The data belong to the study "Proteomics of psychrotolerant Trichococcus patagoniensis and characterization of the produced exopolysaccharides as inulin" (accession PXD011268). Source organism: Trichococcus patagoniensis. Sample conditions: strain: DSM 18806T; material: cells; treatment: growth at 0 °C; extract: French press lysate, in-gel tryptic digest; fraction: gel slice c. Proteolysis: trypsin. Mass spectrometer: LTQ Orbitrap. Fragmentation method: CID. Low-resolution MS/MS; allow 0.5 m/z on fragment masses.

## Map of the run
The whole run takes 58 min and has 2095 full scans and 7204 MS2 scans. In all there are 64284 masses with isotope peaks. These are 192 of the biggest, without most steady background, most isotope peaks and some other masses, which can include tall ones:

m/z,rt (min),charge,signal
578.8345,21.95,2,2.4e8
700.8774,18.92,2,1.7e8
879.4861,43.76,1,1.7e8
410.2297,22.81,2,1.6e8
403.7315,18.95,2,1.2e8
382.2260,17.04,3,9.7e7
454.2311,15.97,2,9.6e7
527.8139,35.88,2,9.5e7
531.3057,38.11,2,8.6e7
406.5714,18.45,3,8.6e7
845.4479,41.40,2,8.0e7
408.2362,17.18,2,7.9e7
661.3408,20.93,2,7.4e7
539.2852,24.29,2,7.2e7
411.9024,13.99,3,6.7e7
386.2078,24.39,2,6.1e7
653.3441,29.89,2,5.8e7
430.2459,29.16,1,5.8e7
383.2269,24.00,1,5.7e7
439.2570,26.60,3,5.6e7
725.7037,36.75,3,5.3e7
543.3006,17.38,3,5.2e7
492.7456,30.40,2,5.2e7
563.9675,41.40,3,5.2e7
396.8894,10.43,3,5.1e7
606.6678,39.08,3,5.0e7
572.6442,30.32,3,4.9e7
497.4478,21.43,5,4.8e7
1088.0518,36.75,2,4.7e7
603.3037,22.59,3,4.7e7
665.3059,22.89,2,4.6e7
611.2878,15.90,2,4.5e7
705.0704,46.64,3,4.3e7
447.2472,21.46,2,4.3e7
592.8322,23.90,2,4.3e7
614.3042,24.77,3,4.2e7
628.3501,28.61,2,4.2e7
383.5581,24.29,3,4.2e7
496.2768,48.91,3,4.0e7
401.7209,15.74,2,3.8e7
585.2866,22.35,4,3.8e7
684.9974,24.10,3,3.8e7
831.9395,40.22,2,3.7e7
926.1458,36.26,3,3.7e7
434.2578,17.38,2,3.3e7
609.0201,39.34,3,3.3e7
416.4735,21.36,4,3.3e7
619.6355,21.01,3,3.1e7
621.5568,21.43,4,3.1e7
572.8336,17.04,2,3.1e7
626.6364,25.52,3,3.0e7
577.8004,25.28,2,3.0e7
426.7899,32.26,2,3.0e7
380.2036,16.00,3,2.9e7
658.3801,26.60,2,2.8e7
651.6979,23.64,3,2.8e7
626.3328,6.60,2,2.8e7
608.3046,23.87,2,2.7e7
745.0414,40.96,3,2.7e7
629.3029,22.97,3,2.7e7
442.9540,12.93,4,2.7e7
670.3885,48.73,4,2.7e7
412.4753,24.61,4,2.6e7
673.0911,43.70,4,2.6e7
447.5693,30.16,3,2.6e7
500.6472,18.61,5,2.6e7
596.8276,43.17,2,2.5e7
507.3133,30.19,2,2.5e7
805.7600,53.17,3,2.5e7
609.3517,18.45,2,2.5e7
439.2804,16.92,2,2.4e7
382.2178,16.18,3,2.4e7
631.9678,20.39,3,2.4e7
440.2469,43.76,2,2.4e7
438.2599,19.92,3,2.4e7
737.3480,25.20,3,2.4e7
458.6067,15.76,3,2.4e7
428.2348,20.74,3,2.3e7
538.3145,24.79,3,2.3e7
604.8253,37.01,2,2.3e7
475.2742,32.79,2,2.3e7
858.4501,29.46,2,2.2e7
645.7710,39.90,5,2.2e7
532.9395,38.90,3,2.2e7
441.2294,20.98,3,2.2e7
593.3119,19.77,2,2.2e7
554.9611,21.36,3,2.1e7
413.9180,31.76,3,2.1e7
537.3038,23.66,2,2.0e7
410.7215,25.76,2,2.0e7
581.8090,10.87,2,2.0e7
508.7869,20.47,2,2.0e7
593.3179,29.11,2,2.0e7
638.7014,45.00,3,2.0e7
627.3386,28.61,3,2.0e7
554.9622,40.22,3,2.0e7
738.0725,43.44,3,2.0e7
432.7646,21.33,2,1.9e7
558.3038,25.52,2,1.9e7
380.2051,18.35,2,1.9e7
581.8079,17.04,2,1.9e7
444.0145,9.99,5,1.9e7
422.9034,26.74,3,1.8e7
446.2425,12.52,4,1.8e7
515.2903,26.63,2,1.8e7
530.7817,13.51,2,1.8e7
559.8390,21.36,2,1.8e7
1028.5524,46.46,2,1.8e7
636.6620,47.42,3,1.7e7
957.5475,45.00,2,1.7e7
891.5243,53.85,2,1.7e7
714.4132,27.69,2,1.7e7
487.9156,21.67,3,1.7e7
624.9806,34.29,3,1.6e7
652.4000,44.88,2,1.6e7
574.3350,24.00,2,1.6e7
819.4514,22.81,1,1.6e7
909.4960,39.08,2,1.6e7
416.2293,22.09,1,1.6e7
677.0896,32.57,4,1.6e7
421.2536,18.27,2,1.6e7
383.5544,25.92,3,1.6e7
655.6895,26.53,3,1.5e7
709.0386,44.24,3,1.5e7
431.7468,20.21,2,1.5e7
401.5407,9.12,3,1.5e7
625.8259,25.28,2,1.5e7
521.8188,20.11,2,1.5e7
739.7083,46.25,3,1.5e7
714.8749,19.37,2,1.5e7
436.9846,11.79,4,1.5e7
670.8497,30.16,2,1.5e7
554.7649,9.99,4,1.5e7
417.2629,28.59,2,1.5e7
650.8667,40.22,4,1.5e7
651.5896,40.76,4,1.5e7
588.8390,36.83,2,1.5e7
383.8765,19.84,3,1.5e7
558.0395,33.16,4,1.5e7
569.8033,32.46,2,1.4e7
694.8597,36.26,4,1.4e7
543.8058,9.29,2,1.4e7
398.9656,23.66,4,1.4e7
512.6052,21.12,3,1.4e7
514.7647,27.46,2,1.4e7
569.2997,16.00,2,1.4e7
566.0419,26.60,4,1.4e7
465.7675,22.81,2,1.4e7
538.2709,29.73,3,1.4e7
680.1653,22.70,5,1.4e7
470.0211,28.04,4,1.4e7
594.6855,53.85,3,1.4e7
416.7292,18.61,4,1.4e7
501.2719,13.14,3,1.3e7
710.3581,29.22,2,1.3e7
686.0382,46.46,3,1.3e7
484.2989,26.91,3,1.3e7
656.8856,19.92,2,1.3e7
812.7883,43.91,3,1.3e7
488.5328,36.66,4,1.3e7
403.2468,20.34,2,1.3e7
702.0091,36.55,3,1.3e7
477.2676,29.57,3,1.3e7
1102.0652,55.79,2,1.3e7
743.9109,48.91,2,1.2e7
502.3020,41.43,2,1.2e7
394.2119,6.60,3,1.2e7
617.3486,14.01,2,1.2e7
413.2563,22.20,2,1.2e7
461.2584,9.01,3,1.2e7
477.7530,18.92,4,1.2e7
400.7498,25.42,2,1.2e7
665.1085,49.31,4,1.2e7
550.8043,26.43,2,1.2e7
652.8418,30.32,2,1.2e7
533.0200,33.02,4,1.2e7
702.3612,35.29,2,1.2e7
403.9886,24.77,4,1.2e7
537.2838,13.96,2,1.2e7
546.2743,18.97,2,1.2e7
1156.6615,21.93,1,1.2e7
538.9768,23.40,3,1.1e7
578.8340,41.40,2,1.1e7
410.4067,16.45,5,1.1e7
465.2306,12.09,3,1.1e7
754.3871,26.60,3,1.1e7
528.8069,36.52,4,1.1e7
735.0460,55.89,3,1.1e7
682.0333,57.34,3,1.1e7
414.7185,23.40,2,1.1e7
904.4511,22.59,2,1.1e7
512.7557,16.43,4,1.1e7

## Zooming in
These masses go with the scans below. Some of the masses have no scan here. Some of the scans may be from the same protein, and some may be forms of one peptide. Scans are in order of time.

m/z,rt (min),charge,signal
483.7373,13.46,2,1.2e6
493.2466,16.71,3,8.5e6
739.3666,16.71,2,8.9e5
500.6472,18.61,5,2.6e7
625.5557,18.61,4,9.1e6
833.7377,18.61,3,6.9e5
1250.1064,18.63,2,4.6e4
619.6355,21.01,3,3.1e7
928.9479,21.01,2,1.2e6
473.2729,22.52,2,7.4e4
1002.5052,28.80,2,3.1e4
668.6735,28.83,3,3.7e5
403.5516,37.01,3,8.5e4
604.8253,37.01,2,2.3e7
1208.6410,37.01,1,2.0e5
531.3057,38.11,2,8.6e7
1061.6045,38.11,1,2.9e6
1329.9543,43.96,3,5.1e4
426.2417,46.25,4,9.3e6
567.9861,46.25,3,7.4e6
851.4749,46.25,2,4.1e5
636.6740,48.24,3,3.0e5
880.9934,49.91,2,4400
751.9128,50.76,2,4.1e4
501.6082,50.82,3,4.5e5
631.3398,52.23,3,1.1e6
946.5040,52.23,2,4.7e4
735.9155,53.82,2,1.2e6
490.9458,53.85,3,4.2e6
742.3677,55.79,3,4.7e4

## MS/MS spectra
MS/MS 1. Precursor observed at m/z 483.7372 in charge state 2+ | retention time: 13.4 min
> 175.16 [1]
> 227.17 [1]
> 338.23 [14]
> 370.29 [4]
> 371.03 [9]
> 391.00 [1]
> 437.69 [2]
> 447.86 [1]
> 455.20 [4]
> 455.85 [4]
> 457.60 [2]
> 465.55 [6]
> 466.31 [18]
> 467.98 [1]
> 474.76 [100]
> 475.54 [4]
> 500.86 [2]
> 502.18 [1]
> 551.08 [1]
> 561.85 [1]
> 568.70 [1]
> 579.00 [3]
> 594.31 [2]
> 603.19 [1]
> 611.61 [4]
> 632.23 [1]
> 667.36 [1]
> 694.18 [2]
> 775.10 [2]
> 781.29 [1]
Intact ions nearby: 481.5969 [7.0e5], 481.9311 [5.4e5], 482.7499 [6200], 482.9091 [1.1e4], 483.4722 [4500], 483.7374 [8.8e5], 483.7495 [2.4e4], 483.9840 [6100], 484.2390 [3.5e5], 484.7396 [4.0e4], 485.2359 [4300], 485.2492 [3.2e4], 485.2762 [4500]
Annotated peaks: y2 (338.23); y3 (466.31); b4-NH3 (371.03); b7-NH3 (775.10); parent-H2O 2+ (474.76)
Match: QGSDLQYR [0.99]
From: Chaperone protein DnaJ (dnaJ, A0A2T5ILN7)

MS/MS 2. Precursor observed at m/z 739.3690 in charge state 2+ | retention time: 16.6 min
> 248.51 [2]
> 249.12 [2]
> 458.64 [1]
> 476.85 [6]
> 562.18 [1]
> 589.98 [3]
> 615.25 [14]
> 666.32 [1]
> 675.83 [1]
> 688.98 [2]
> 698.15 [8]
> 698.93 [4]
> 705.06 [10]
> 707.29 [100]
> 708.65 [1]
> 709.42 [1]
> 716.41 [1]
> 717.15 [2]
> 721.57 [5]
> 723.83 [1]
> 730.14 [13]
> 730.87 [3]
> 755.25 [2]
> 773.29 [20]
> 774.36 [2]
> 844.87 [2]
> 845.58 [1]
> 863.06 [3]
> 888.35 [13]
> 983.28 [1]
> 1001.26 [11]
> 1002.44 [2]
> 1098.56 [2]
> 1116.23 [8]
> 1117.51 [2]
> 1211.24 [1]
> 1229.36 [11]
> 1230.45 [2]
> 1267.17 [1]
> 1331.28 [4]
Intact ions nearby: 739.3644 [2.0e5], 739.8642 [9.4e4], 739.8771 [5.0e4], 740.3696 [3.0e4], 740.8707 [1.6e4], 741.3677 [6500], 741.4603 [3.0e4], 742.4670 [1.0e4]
Annotated peaks: y7 (773.29); y8 (888.35); y9 (1001.26); y10 (1116.23); y11 (1229.36); b4 (476.85); b5 (589.98); b6 (705.06); b8 (863.06); b12 (1331.28); y6-H2O (698.15); y7-H2O (755.25); y5 or y11 2+ (615.25); parent-H2O 2+ (730.14); y7 iso1 (774.36); y9 iso1 (1002.44); y11 iso1 (1230.45)
Match: TM[Oxidation]IDLDGTPNKEK [0.99]
From: Enolase (eno, A0A2T5IN80)

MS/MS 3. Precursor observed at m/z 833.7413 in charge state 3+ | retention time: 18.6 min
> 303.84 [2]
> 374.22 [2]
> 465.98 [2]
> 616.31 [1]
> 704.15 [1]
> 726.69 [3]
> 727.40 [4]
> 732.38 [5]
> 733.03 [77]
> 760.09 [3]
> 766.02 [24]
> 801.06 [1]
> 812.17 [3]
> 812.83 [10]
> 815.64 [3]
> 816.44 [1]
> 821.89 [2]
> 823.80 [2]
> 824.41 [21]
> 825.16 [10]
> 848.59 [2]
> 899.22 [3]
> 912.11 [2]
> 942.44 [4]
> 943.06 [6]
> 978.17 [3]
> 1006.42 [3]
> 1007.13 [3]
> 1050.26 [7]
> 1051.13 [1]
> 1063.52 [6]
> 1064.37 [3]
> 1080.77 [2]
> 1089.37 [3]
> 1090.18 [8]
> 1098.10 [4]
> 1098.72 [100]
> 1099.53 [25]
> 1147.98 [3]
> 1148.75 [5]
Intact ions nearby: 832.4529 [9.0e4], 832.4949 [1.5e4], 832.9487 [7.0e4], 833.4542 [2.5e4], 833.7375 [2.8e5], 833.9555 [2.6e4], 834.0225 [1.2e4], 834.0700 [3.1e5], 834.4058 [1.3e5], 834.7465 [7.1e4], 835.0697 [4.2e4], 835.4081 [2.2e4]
Annotated peaks: y16 2+ (899.22); y17 2+ (942.44); y18 2+ (978.17); y20 2+ (1050.26); y21 2+ (1098.72); y21 3+ (733.03); y22 2+ (1147.98); y22 3+ (766.02); b7 (616.31); b21 2+ (1063.52)
Match: GM[Oxidation]VPSGASTGEHEAIELRDGDKAR [0.90]
From: Enolase (eno, A0A2T5IN80)

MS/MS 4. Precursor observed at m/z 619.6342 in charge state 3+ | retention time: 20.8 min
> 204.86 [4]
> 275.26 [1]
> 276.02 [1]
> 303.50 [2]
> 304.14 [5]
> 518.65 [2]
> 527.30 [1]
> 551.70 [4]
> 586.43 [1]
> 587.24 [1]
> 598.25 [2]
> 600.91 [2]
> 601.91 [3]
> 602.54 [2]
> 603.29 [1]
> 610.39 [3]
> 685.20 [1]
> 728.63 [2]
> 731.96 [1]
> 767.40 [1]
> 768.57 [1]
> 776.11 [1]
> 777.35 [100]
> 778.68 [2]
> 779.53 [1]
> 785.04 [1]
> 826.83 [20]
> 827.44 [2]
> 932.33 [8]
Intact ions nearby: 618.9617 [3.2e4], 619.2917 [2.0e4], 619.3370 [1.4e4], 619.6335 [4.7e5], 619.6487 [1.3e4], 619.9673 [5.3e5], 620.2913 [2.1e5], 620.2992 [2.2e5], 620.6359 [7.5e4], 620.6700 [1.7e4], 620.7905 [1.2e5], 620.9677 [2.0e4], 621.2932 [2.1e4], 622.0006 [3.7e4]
Against scan 3, the neutral mass is about 642.32 Da lighter. Shifted by that mass, divided by the ion's charge: that scan's y20 2+ to 728.63 (y14 2+ here), y21 2+ to 777.35 (y15 2+ here), y22 2+ to 826.83 (y16 2+ here), y22 3+ to 551.70 (y16 3+ here).
Annotated peaks: y14 2+ (728.63); y15 2+ (777.35); y16 2+ (826.83); y16 3+ (551.70); b2 (204.86); b3 (304.14)
Match: GM[Oxidation]VPSGASTGEHEAIELR [0.90]
From: Enolase (eno, A0A2T5IN80)

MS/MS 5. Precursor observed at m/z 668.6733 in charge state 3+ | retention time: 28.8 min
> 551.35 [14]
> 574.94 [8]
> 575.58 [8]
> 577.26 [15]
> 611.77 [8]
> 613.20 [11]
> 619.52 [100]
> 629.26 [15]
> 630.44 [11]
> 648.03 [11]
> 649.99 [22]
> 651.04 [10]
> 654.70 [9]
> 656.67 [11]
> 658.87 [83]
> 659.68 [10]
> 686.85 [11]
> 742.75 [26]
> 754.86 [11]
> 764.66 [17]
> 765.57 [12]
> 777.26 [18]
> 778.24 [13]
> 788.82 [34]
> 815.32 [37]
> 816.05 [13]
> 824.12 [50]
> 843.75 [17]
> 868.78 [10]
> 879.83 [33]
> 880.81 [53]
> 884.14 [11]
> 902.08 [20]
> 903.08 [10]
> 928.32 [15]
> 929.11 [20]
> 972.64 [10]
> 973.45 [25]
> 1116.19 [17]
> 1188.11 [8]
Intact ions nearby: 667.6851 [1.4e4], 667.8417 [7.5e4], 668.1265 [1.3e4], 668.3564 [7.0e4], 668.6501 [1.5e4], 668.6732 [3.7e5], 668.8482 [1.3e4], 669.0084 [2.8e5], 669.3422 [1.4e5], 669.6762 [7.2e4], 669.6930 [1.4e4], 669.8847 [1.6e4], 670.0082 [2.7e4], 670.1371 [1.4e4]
Annotated peaks: y9 (972.64); y14 2+ (788.82); y16 2+ (880.81); b15 2+ (824.12); y6-H2O (613.20)
Match: DQLAIDKTM[Oxidation]IDLDGTPNK [0.90]
From: Enolase (eno, A0A2T5IN80)

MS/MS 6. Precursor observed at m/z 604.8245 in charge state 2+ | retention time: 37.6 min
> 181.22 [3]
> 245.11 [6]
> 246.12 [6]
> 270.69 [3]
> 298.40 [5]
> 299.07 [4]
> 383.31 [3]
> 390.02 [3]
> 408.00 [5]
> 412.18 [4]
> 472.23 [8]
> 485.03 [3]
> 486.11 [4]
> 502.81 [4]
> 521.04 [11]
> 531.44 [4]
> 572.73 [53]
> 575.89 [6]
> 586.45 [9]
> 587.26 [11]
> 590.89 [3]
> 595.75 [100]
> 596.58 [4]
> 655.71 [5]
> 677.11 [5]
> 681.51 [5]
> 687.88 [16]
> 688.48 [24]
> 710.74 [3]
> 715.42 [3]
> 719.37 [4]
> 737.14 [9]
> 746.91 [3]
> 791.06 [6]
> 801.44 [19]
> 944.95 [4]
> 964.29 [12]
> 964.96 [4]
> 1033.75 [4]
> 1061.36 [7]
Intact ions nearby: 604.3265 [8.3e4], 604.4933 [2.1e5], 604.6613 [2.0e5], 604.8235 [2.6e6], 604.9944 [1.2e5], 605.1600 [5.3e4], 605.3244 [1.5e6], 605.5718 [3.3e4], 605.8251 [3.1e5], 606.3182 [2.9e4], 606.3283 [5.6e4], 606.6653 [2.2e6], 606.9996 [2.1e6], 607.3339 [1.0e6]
Annotated peaks: y2 (246.12); y4 (472.23); y5 (587.26); y6 (688.48); y7 (801.44); y8 (964.29); y9 2+ (531.44); b2 (245.11); b3 (408.00); b4 (521.04); b6 (737.14); b3-H2O (390.02); b6-H2O (719.37); parent-H2O 2+ (595.75)
Match: M[Oxidation]PYITDILAR [0.99]
From: Enolase (eno, A0A2T5IN80)

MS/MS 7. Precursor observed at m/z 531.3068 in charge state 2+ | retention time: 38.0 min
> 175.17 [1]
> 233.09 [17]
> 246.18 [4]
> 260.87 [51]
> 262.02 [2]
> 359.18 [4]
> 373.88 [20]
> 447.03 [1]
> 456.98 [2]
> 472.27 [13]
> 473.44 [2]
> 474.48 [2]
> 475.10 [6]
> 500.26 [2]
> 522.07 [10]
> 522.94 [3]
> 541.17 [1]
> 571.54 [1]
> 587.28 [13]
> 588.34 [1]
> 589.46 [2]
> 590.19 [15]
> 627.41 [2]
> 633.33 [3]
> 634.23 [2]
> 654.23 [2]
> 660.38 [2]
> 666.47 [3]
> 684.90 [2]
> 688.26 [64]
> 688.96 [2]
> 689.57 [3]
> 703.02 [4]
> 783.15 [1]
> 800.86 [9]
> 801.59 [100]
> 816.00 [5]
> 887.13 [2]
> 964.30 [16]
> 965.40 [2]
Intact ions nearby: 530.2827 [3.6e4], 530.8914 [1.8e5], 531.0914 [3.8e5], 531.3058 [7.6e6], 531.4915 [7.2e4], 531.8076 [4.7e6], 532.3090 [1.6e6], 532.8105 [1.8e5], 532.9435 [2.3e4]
Against scan 6, the neutral mass is about 147.04 Da lighter. Shared peaks include that scan's y2, y4, y5, y6, y7 and y8. Moved by the same mass: scan 6's b3 to 260.87 (b2 here), b4 to 373.88 (b3 here), b6 to 590.19 (b5 here).
Annotated peaks: y2 (246.18); y3 (359.18); y4 (472.27); y5 (587.28); y6 (688.26); y7 (801.59); y8 (964.30); b2 (260.87); b3 (373.88); b4 (475.10); b5 (590.19); b6 (703.02); b8 (887.13); a2 (233.09); parent-H2O 2+ (522.07); y4 iso1 (473.44); y5 iso1 (588.34); y8 iso1 (965.40)
Match: PYITDILAR [0.99]
From: Enolase (eno, A0A2T5IN80)

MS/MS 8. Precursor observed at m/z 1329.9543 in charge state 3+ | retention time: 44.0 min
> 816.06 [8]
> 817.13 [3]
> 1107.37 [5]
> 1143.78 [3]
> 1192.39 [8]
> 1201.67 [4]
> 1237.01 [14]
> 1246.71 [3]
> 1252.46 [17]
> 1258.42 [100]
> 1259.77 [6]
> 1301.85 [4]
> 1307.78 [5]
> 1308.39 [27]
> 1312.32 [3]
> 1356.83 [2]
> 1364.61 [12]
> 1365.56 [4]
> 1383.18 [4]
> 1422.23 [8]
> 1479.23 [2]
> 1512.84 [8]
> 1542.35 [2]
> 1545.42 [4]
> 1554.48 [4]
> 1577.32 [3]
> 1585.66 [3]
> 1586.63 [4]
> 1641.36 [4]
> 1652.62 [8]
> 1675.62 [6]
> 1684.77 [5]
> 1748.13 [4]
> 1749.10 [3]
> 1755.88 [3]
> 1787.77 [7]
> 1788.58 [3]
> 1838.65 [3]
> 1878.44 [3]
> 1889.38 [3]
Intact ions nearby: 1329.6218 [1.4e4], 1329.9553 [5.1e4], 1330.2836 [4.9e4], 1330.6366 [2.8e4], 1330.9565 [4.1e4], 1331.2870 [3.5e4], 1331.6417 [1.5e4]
Annotated peaks: y14 (1512.84); b10 (1246.71); b21 2+ (1201.67); b22 2+ (1237.01); b21-H2O 2+ (1192.39)
Match: EITDKC[Carbamidomethyl]TTC[Carbamidomethyl]HGHGHVETDHSVAVTIPPGVDDGQQMR as its M+3 isotope [0.60]
From: Chaperone protein DnaJ (dnaJ, A0A2T5ILN7), if the peptide is right

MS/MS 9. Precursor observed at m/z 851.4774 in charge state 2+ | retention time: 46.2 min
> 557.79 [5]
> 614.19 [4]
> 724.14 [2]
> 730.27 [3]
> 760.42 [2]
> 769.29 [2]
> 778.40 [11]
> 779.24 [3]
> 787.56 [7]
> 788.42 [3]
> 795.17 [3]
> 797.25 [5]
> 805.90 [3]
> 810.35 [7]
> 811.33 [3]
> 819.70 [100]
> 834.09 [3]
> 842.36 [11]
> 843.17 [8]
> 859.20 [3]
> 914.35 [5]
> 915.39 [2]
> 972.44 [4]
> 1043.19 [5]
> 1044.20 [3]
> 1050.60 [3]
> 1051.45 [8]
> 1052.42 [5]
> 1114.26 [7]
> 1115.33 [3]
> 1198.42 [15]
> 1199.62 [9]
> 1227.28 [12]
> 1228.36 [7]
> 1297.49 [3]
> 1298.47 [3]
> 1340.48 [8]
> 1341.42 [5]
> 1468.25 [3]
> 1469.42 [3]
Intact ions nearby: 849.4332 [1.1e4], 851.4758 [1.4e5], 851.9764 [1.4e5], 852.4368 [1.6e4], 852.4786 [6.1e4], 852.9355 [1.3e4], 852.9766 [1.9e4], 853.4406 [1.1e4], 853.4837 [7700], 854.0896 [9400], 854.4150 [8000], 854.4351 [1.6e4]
Annotated peaks: y7 (730.27); y9 (914.35); y10 (1051.45); y11 (1198.42); y12 (1297.49); b8 (859.20); b10 (1043.19); b11 (1114.26); b12 (1227.28); b13 (1340.48); b15 2+ or y15 2+ (778.40); parent-H2O 2+ (842.36); y9 iso1 (915.39); b10 iso1 (1044.20); y10 iso1 (1052.42); b11 iso1 (1115.33); b12 iso1 (1228.36); y12 iso1 (1298.47); b13 iso1 (1341.42)
Match: M[Oxidation]GAEVFHALAAILKSK [0.99]
From: Enolase (eno, A0A2T5IN80)

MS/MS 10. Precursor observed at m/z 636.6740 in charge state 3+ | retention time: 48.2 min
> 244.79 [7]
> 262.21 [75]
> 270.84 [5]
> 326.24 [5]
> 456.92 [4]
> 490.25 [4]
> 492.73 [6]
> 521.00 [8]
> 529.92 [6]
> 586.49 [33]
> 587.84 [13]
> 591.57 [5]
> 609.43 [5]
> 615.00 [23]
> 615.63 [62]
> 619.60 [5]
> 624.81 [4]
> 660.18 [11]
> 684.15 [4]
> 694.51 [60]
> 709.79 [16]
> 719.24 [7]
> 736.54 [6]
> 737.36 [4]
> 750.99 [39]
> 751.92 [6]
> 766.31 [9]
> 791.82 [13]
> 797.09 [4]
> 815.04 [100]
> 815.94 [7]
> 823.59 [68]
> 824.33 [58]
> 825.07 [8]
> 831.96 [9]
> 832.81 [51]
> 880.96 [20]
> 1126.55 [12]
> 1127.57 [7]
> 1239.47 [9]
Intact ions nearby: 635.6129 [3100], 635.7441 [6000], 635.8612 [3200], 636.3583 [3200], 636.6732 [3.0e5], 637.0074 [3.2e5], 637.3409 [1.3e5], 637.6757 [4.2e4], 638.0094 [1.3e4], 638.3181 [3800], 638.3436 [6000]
Relative to scan 6, the neutral mass is about 699.37 Da heavier. Recurring here: scan 6's b2 and b4. Moved by the same mass, divided by the ion's charge: scan 6's y9 2+ to 880.96 (y15 2+ here).
Annotated peaks: y2 (262.21); y4 (490.25); y9 2+ (529.92); y10 2+ (586.49); y12 2+ (694.51); y13 2+ (750.99); y14 2+ (832.81); y15 2+ (880.96); y15 3+ (587.84); b2 (244.79); b4 (521.00); b11 2+ (660.18); b12 2+ (709.79); b13 2+ (766.31); b14 2+ (824.33); b6-H2O (719.24); b14-H2O 2+ (815.04)
Match: M[Oxidation]PYITDILAREVLDSR [0.99]
From: Enolase (eno, A0A2T5IN80)

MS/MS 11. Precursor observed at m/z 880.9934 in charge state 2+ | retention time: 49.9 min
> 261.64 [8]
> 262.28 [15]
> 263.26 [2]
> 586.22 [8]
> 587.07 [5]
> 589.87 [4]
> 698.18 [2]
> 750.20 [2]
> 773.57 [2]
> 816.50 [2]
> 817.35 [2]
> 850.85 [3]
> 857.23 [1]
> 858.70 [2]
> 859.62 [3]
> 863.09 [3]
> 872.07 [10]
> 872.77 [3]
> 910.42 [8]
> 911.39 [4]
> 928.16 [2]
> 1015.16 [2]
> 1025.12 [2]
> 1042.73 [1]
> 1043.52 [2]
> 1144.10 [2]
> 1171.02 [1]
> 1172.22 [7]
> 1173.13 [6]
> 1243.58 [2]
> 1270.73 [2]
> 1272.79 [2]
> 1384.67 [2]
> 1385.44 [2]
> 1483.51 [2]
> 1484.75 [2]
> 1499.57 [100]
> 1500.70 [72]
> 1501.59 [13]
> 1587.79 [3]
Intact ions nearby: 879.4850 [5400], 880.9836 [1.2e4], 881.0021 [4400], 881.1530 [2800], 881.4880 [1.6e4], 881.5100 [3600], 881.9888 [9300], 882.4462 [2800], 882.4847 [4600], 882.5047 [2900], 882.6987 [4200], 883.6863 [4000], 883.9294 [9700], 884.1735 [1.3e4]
Annotated peaks: y2 (262.28); y10 2+ (586.22); y13 (1500.70); b5 (589.87); b9 (1043.52); b12 (1384.67); b13 (1499.57); b13 2+ (750.20); y13-NH3 (1483.51); parent-H2O 2+ (872.07); y13 iso1 (1501.59)
Match: PYITDILAREVLDSR [0.99]
From: Enolase (eno, A0A2T5IN80)

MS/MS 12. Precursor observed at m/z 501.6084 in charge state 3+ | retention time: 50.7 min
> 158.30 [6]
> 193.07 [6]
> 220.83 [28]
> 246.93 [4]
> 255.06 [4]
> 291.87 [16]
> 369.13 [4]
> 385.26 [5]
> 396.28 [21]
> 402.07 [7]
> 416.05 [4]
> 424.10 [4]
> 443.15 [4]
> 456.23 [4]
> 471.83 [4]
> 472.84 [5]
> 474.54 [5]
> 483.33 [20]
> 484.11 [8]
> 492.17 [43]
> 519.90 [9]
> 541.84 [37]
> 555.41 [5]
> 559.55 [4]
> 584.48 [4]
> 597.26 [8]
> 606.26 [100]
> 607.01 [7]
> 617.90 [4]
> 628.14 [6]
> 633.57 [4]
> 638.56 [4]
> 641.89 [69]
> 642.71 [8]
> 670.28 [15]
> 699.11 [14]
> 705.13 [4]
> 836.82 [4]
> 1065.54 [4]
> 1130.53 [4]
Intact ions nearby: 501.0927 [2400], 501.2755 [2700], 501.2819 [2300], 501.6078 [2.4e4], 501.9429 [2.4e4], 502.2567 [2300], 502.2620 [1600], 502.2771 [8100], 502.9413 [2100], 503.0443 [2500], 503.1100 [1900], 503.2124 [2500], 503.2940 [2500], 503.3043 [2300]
Annotated peaks: y6 (628.14); y7 (699.11); y9 2+ (492.17); y10 2+ (541.84); y11 2+ (606.26); y12 2+ (641.89); y13 2+ (670.28); b2 (220.83); b3 (291.87); b5 (519.90); y11-H2O 2+ (597.26); y9-H2O 2+ or y9-NH3 2+ (483.33)
Match: M[Dioxidation]GAEVFHALAAILK [0.90]
From: Enolase (eno, A0A2T5IN80)

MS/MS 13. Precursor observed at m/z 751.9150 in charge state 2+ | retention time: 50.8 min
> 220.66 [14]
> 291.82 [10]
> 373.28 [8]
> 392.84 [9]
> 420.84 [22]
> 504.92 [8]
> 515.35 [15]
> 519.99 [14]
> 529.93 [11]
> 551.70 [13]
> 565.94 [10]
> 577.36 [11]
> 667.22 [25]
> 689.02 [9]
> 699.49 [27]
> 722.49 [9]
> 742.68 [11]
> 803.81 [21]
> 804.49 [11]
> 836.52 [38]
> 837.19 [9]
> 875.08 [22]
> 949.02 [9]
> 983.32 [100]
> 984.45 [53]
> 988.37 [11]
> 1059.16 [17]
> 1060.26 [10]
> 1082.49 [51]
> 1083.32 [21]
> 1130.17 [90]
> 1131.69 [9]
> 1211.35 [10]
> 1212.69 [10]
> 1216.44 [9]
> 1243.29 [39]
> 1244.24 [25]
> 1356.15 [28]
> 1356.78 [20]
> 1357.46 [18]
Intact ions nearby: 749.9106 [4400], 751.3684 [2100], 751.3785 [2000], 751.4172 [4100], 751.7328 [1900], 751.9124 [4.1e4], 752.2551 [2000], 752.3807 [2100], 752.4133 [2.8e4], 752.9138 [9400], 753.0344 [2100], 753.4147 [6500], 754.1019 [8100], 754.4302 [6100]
The same neutral mass as scan 12, at another charge and at about the same time. The peaks in common include scan 12's b2, b3, b5 and y7.
Annotated peaks: y3 (373.28); y5 (515.35); y7 (699.49); y8 (836.52); y9 (983.32); y10 (1082.49); y11 (1211.35); b2 (220.66); b3 (291.82); b4 (420.84); b5 (519.99); b6 (667.22); b8 (875.08); b9 (988.37); b10 (1059.16); b11 (1130.17); b12 (1243.29); a4 (392.84); parent-H2O 2+ (742.68); y9 iso1 (984.45); b10 iso1 (1060.26); y10 iso1 (1083.32); b12 iso1 (1244.24)
Match: M[Dioxidation]GAEVFHALAAILK [0.85]
From: Enolase (eno, A0A2T5IN80)

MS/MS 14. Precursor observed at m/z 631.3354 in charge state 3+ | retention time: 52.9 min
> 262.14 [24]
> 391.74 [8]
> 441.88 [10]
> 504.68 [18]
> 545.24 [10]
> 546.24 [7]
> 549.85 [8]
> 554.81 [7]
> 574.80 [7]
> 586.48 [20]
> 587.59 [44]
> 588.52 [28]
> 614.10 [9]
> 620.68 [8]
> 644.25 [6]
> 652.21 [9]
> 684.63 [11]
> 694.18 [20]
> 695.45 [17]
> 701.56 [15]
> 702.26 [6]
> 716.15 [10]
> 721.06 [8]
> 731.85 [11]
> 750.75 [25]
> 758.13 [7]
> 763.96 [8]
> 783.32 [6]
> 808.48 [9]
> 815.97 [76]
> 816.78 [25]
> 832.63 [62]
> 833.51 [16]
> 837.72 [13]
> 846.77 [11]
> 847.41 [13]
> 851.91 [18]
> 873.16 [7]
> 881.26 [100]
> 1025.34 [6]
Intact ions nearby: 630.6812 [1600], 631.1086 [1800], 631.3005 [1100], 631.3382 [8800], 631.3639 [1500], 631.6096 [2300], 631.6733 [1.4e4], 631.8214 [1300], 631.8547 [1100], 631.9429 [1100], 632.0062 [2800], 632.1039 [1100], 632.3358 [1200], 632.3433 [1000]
Relative to scan 10, the neutral mass is about 16.02 Da lighter. Shared peaks include that scan's y2, y10 2+, y12 2+, y13 2+, y14 2+ and y15 2+. Moved by the same mass, divided by the ion's charge: that scan's b11 2+ to 652.21, b12 2+ to 702.26, b14 2+ to 815.97.
Annotated peaks: y2 (262.14); y10 2+ (586.48); y12 2+ (694.18); y13 2+ (750.75); y14 2+ (832.63); y15 2+ (881.26); b11 2+ (652.21); b12 2+ (702.26); b14 2+ (815.97); b10 2+ or y15 3+ (587.59)
Match: MPYITDILAREVLDSR [0.90]
From: Enolase (eno, A0A2T5IN80)

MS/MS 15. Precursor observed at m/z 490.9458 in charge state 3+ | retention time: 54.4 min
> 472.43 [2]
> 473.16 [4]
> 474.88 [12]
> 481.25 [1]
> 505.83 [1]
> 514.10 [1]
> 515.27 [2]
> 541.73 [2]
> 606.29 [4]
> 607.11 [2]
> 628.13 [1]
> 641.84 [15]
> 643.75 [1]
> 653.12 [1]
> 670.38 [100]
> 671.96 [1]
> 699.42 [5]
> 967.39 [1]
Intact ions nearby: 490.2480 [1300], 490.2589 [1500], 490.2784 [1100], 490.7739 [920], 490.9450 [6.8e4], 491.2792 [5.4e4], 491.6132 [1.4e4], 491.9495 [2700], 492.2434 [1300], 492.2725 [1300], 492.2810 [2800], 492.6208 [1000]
Compared with scan 12, the neutral mass is about 31.99 Da lighter. Shared peaks include that scan's y7, y10 2+, y12 2+ and y13 2+.
Annotated peaks: y7 (699.42); y10 2+ (541.73); y12 2+ (641.84); y13 2+ (670.38)
Match: MGAEVFHALAAILK [0.99]
From: Enolase (eno, A0A2T5IN80)

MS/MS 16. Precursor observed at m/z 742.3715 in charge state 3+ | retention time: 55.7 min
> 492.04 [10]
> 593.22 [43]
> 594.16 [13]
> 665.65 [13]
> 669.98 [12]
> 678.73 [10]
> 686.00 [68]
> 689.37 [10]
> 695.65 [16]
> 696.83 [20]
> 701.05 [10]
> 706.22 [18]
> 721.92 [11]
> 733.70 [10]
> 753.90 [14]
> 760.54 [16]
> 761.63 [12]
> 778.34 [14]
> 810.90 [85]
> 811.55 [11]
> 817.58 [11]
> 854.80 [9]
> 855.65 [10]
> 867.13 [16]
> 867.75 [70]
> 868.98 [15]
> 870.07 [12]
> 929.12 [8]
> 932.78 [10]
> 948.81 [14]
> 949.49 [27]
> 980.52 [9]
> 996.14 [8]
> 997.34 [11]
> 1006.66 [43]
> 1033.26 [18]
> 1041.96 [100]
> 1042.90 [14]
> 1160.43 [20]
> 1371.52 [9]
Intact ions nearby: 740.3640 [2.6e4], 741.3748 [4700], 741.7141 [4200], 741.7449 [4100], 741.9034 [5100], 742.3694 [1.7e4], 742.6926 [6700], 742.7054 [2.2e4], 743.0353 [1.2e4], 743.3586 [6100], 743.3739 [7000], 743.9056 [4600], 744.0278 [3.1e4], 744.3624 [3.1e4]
Annotated peaks: y6 (593.22); y7 (706.22); y9 (997.34); y10 (1160.43); y12 2+ (686.00); y14 2+ (810.90); y15 2+ (867.75); y16 2+ (948.81); y17 2+ (1006.66); y18 2+ (1041.96); b5 (492.04); b12 2+ (678.73); b13 2+ (760.54); y6 iso1 (594.16)
Match: AAADYLDIPLYQYLGGFNAK plus a sodium ion in place of a proton (+21.982 Da), site not determined [0.90]
From: Enolase (eno, A0A2T5IN80)

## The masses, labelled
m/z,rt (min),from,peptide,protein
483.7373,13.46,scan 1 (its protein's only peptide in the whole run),QGSDLQYR,dnaJ (rests on one peptide)
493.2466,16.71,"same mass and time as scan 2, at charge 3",TM[Oxidation]IDLDGTPNKEK,eno
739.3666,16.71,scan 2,TM[Oxidation]IDLDGTPNKEK,eno
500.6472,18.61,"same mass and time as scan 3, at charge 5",GM[Oxidation]VPSGASTGEHEAIELRDGDKAR,eno
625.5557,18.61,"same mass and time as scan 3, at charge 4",GM[Oxidation]VPSGASTGEHEAIELRDGDKAR,eno
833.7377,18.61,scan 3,GM[Oxidation]VPSGASTGEHEAIELRDGDKAR,eno
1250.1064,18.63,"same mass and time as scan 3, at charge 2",GM[Oxidation]VPSGASTGEHEAIELRDGDKAR,eno
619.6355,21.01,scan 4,GM[Oxidation]VPSGASTGEHEAIELR,eno
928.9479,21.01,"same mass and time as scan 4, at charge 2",GM[Oxidation]VPSGASTGEHEAIELR,eno
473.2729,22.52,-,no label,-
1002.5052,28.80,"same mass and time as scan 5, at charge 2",DQLAIDKTM[Oxidation]IDLDGTPNK,eno
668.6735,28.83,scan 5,DQLAIDKTM[Oxidation]IDLDGTPNK,eno
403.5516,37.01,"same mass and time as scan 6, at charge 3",M[Oxidation]PYITDILAR,eno
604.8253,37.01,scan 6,M[Oxidation]PYITDILAR,eno
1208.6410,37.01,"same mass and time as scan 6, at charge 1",M[Oxidation]PYITDILAR,eno
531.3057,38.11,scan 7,PYITDILAR,eno
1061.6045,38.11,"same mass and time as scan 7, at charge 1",PYITDILAR,eno
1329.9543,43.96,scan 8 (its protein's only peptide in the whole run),EITDKC[Carbamidomethyl]TTC[Carbamidomethyl]HGHGHVETDHSVAVTIPPGVDDGQQMR as its M+3 isotope (uncertain),"dnaJ, if the peptide is right (rests on one peptide)"
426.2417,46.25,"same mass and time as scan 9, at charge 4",M[Oxidation]GAEVFHALAAILKSK,eno
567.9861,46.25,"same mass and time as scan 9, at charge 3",M[Oxidation]GAEVFHALAAILKSK,eno
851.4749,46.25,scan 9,M[Oxidation]GAEVFHALAAILKSK,eno
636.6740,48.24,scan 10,M[Oxidation]PYITDILAREVLDSR,eno
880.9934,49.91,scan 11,PYITDILAREVLDSR,eno
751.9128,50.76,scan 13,M[Dioxidation]GAEVFHALAAILK,eno
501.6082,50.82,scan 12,M[Dioxidation]GAEVFHALAAILK,eno
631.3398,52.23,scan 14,MPYITDILAREVLDSR,eno
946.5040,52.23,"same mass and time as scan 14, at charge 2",MPYITDILAREVLDSR,eno
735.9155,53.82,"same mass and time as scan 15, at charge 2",MGAEVFHALAAILK,eno
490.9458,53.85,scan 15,MGAEVFHALAAILK,eno
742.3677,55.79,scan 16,AAADYLDIPLYQYLGGFNAK with a sodium ion in place of a proton (+21.982 Da) (unlocalised),eno

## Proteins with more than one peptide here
- Scans 2, 3, 4, 5, 6, 7, 9, 10, 11, 12, 13, 14, 15 and 16: 11 peptides of Enolase (eno, A0A2T5IN80). These scans cover residues 1-16, 35-58, 86-105, 121-140 and 181-196 of its 432 residues.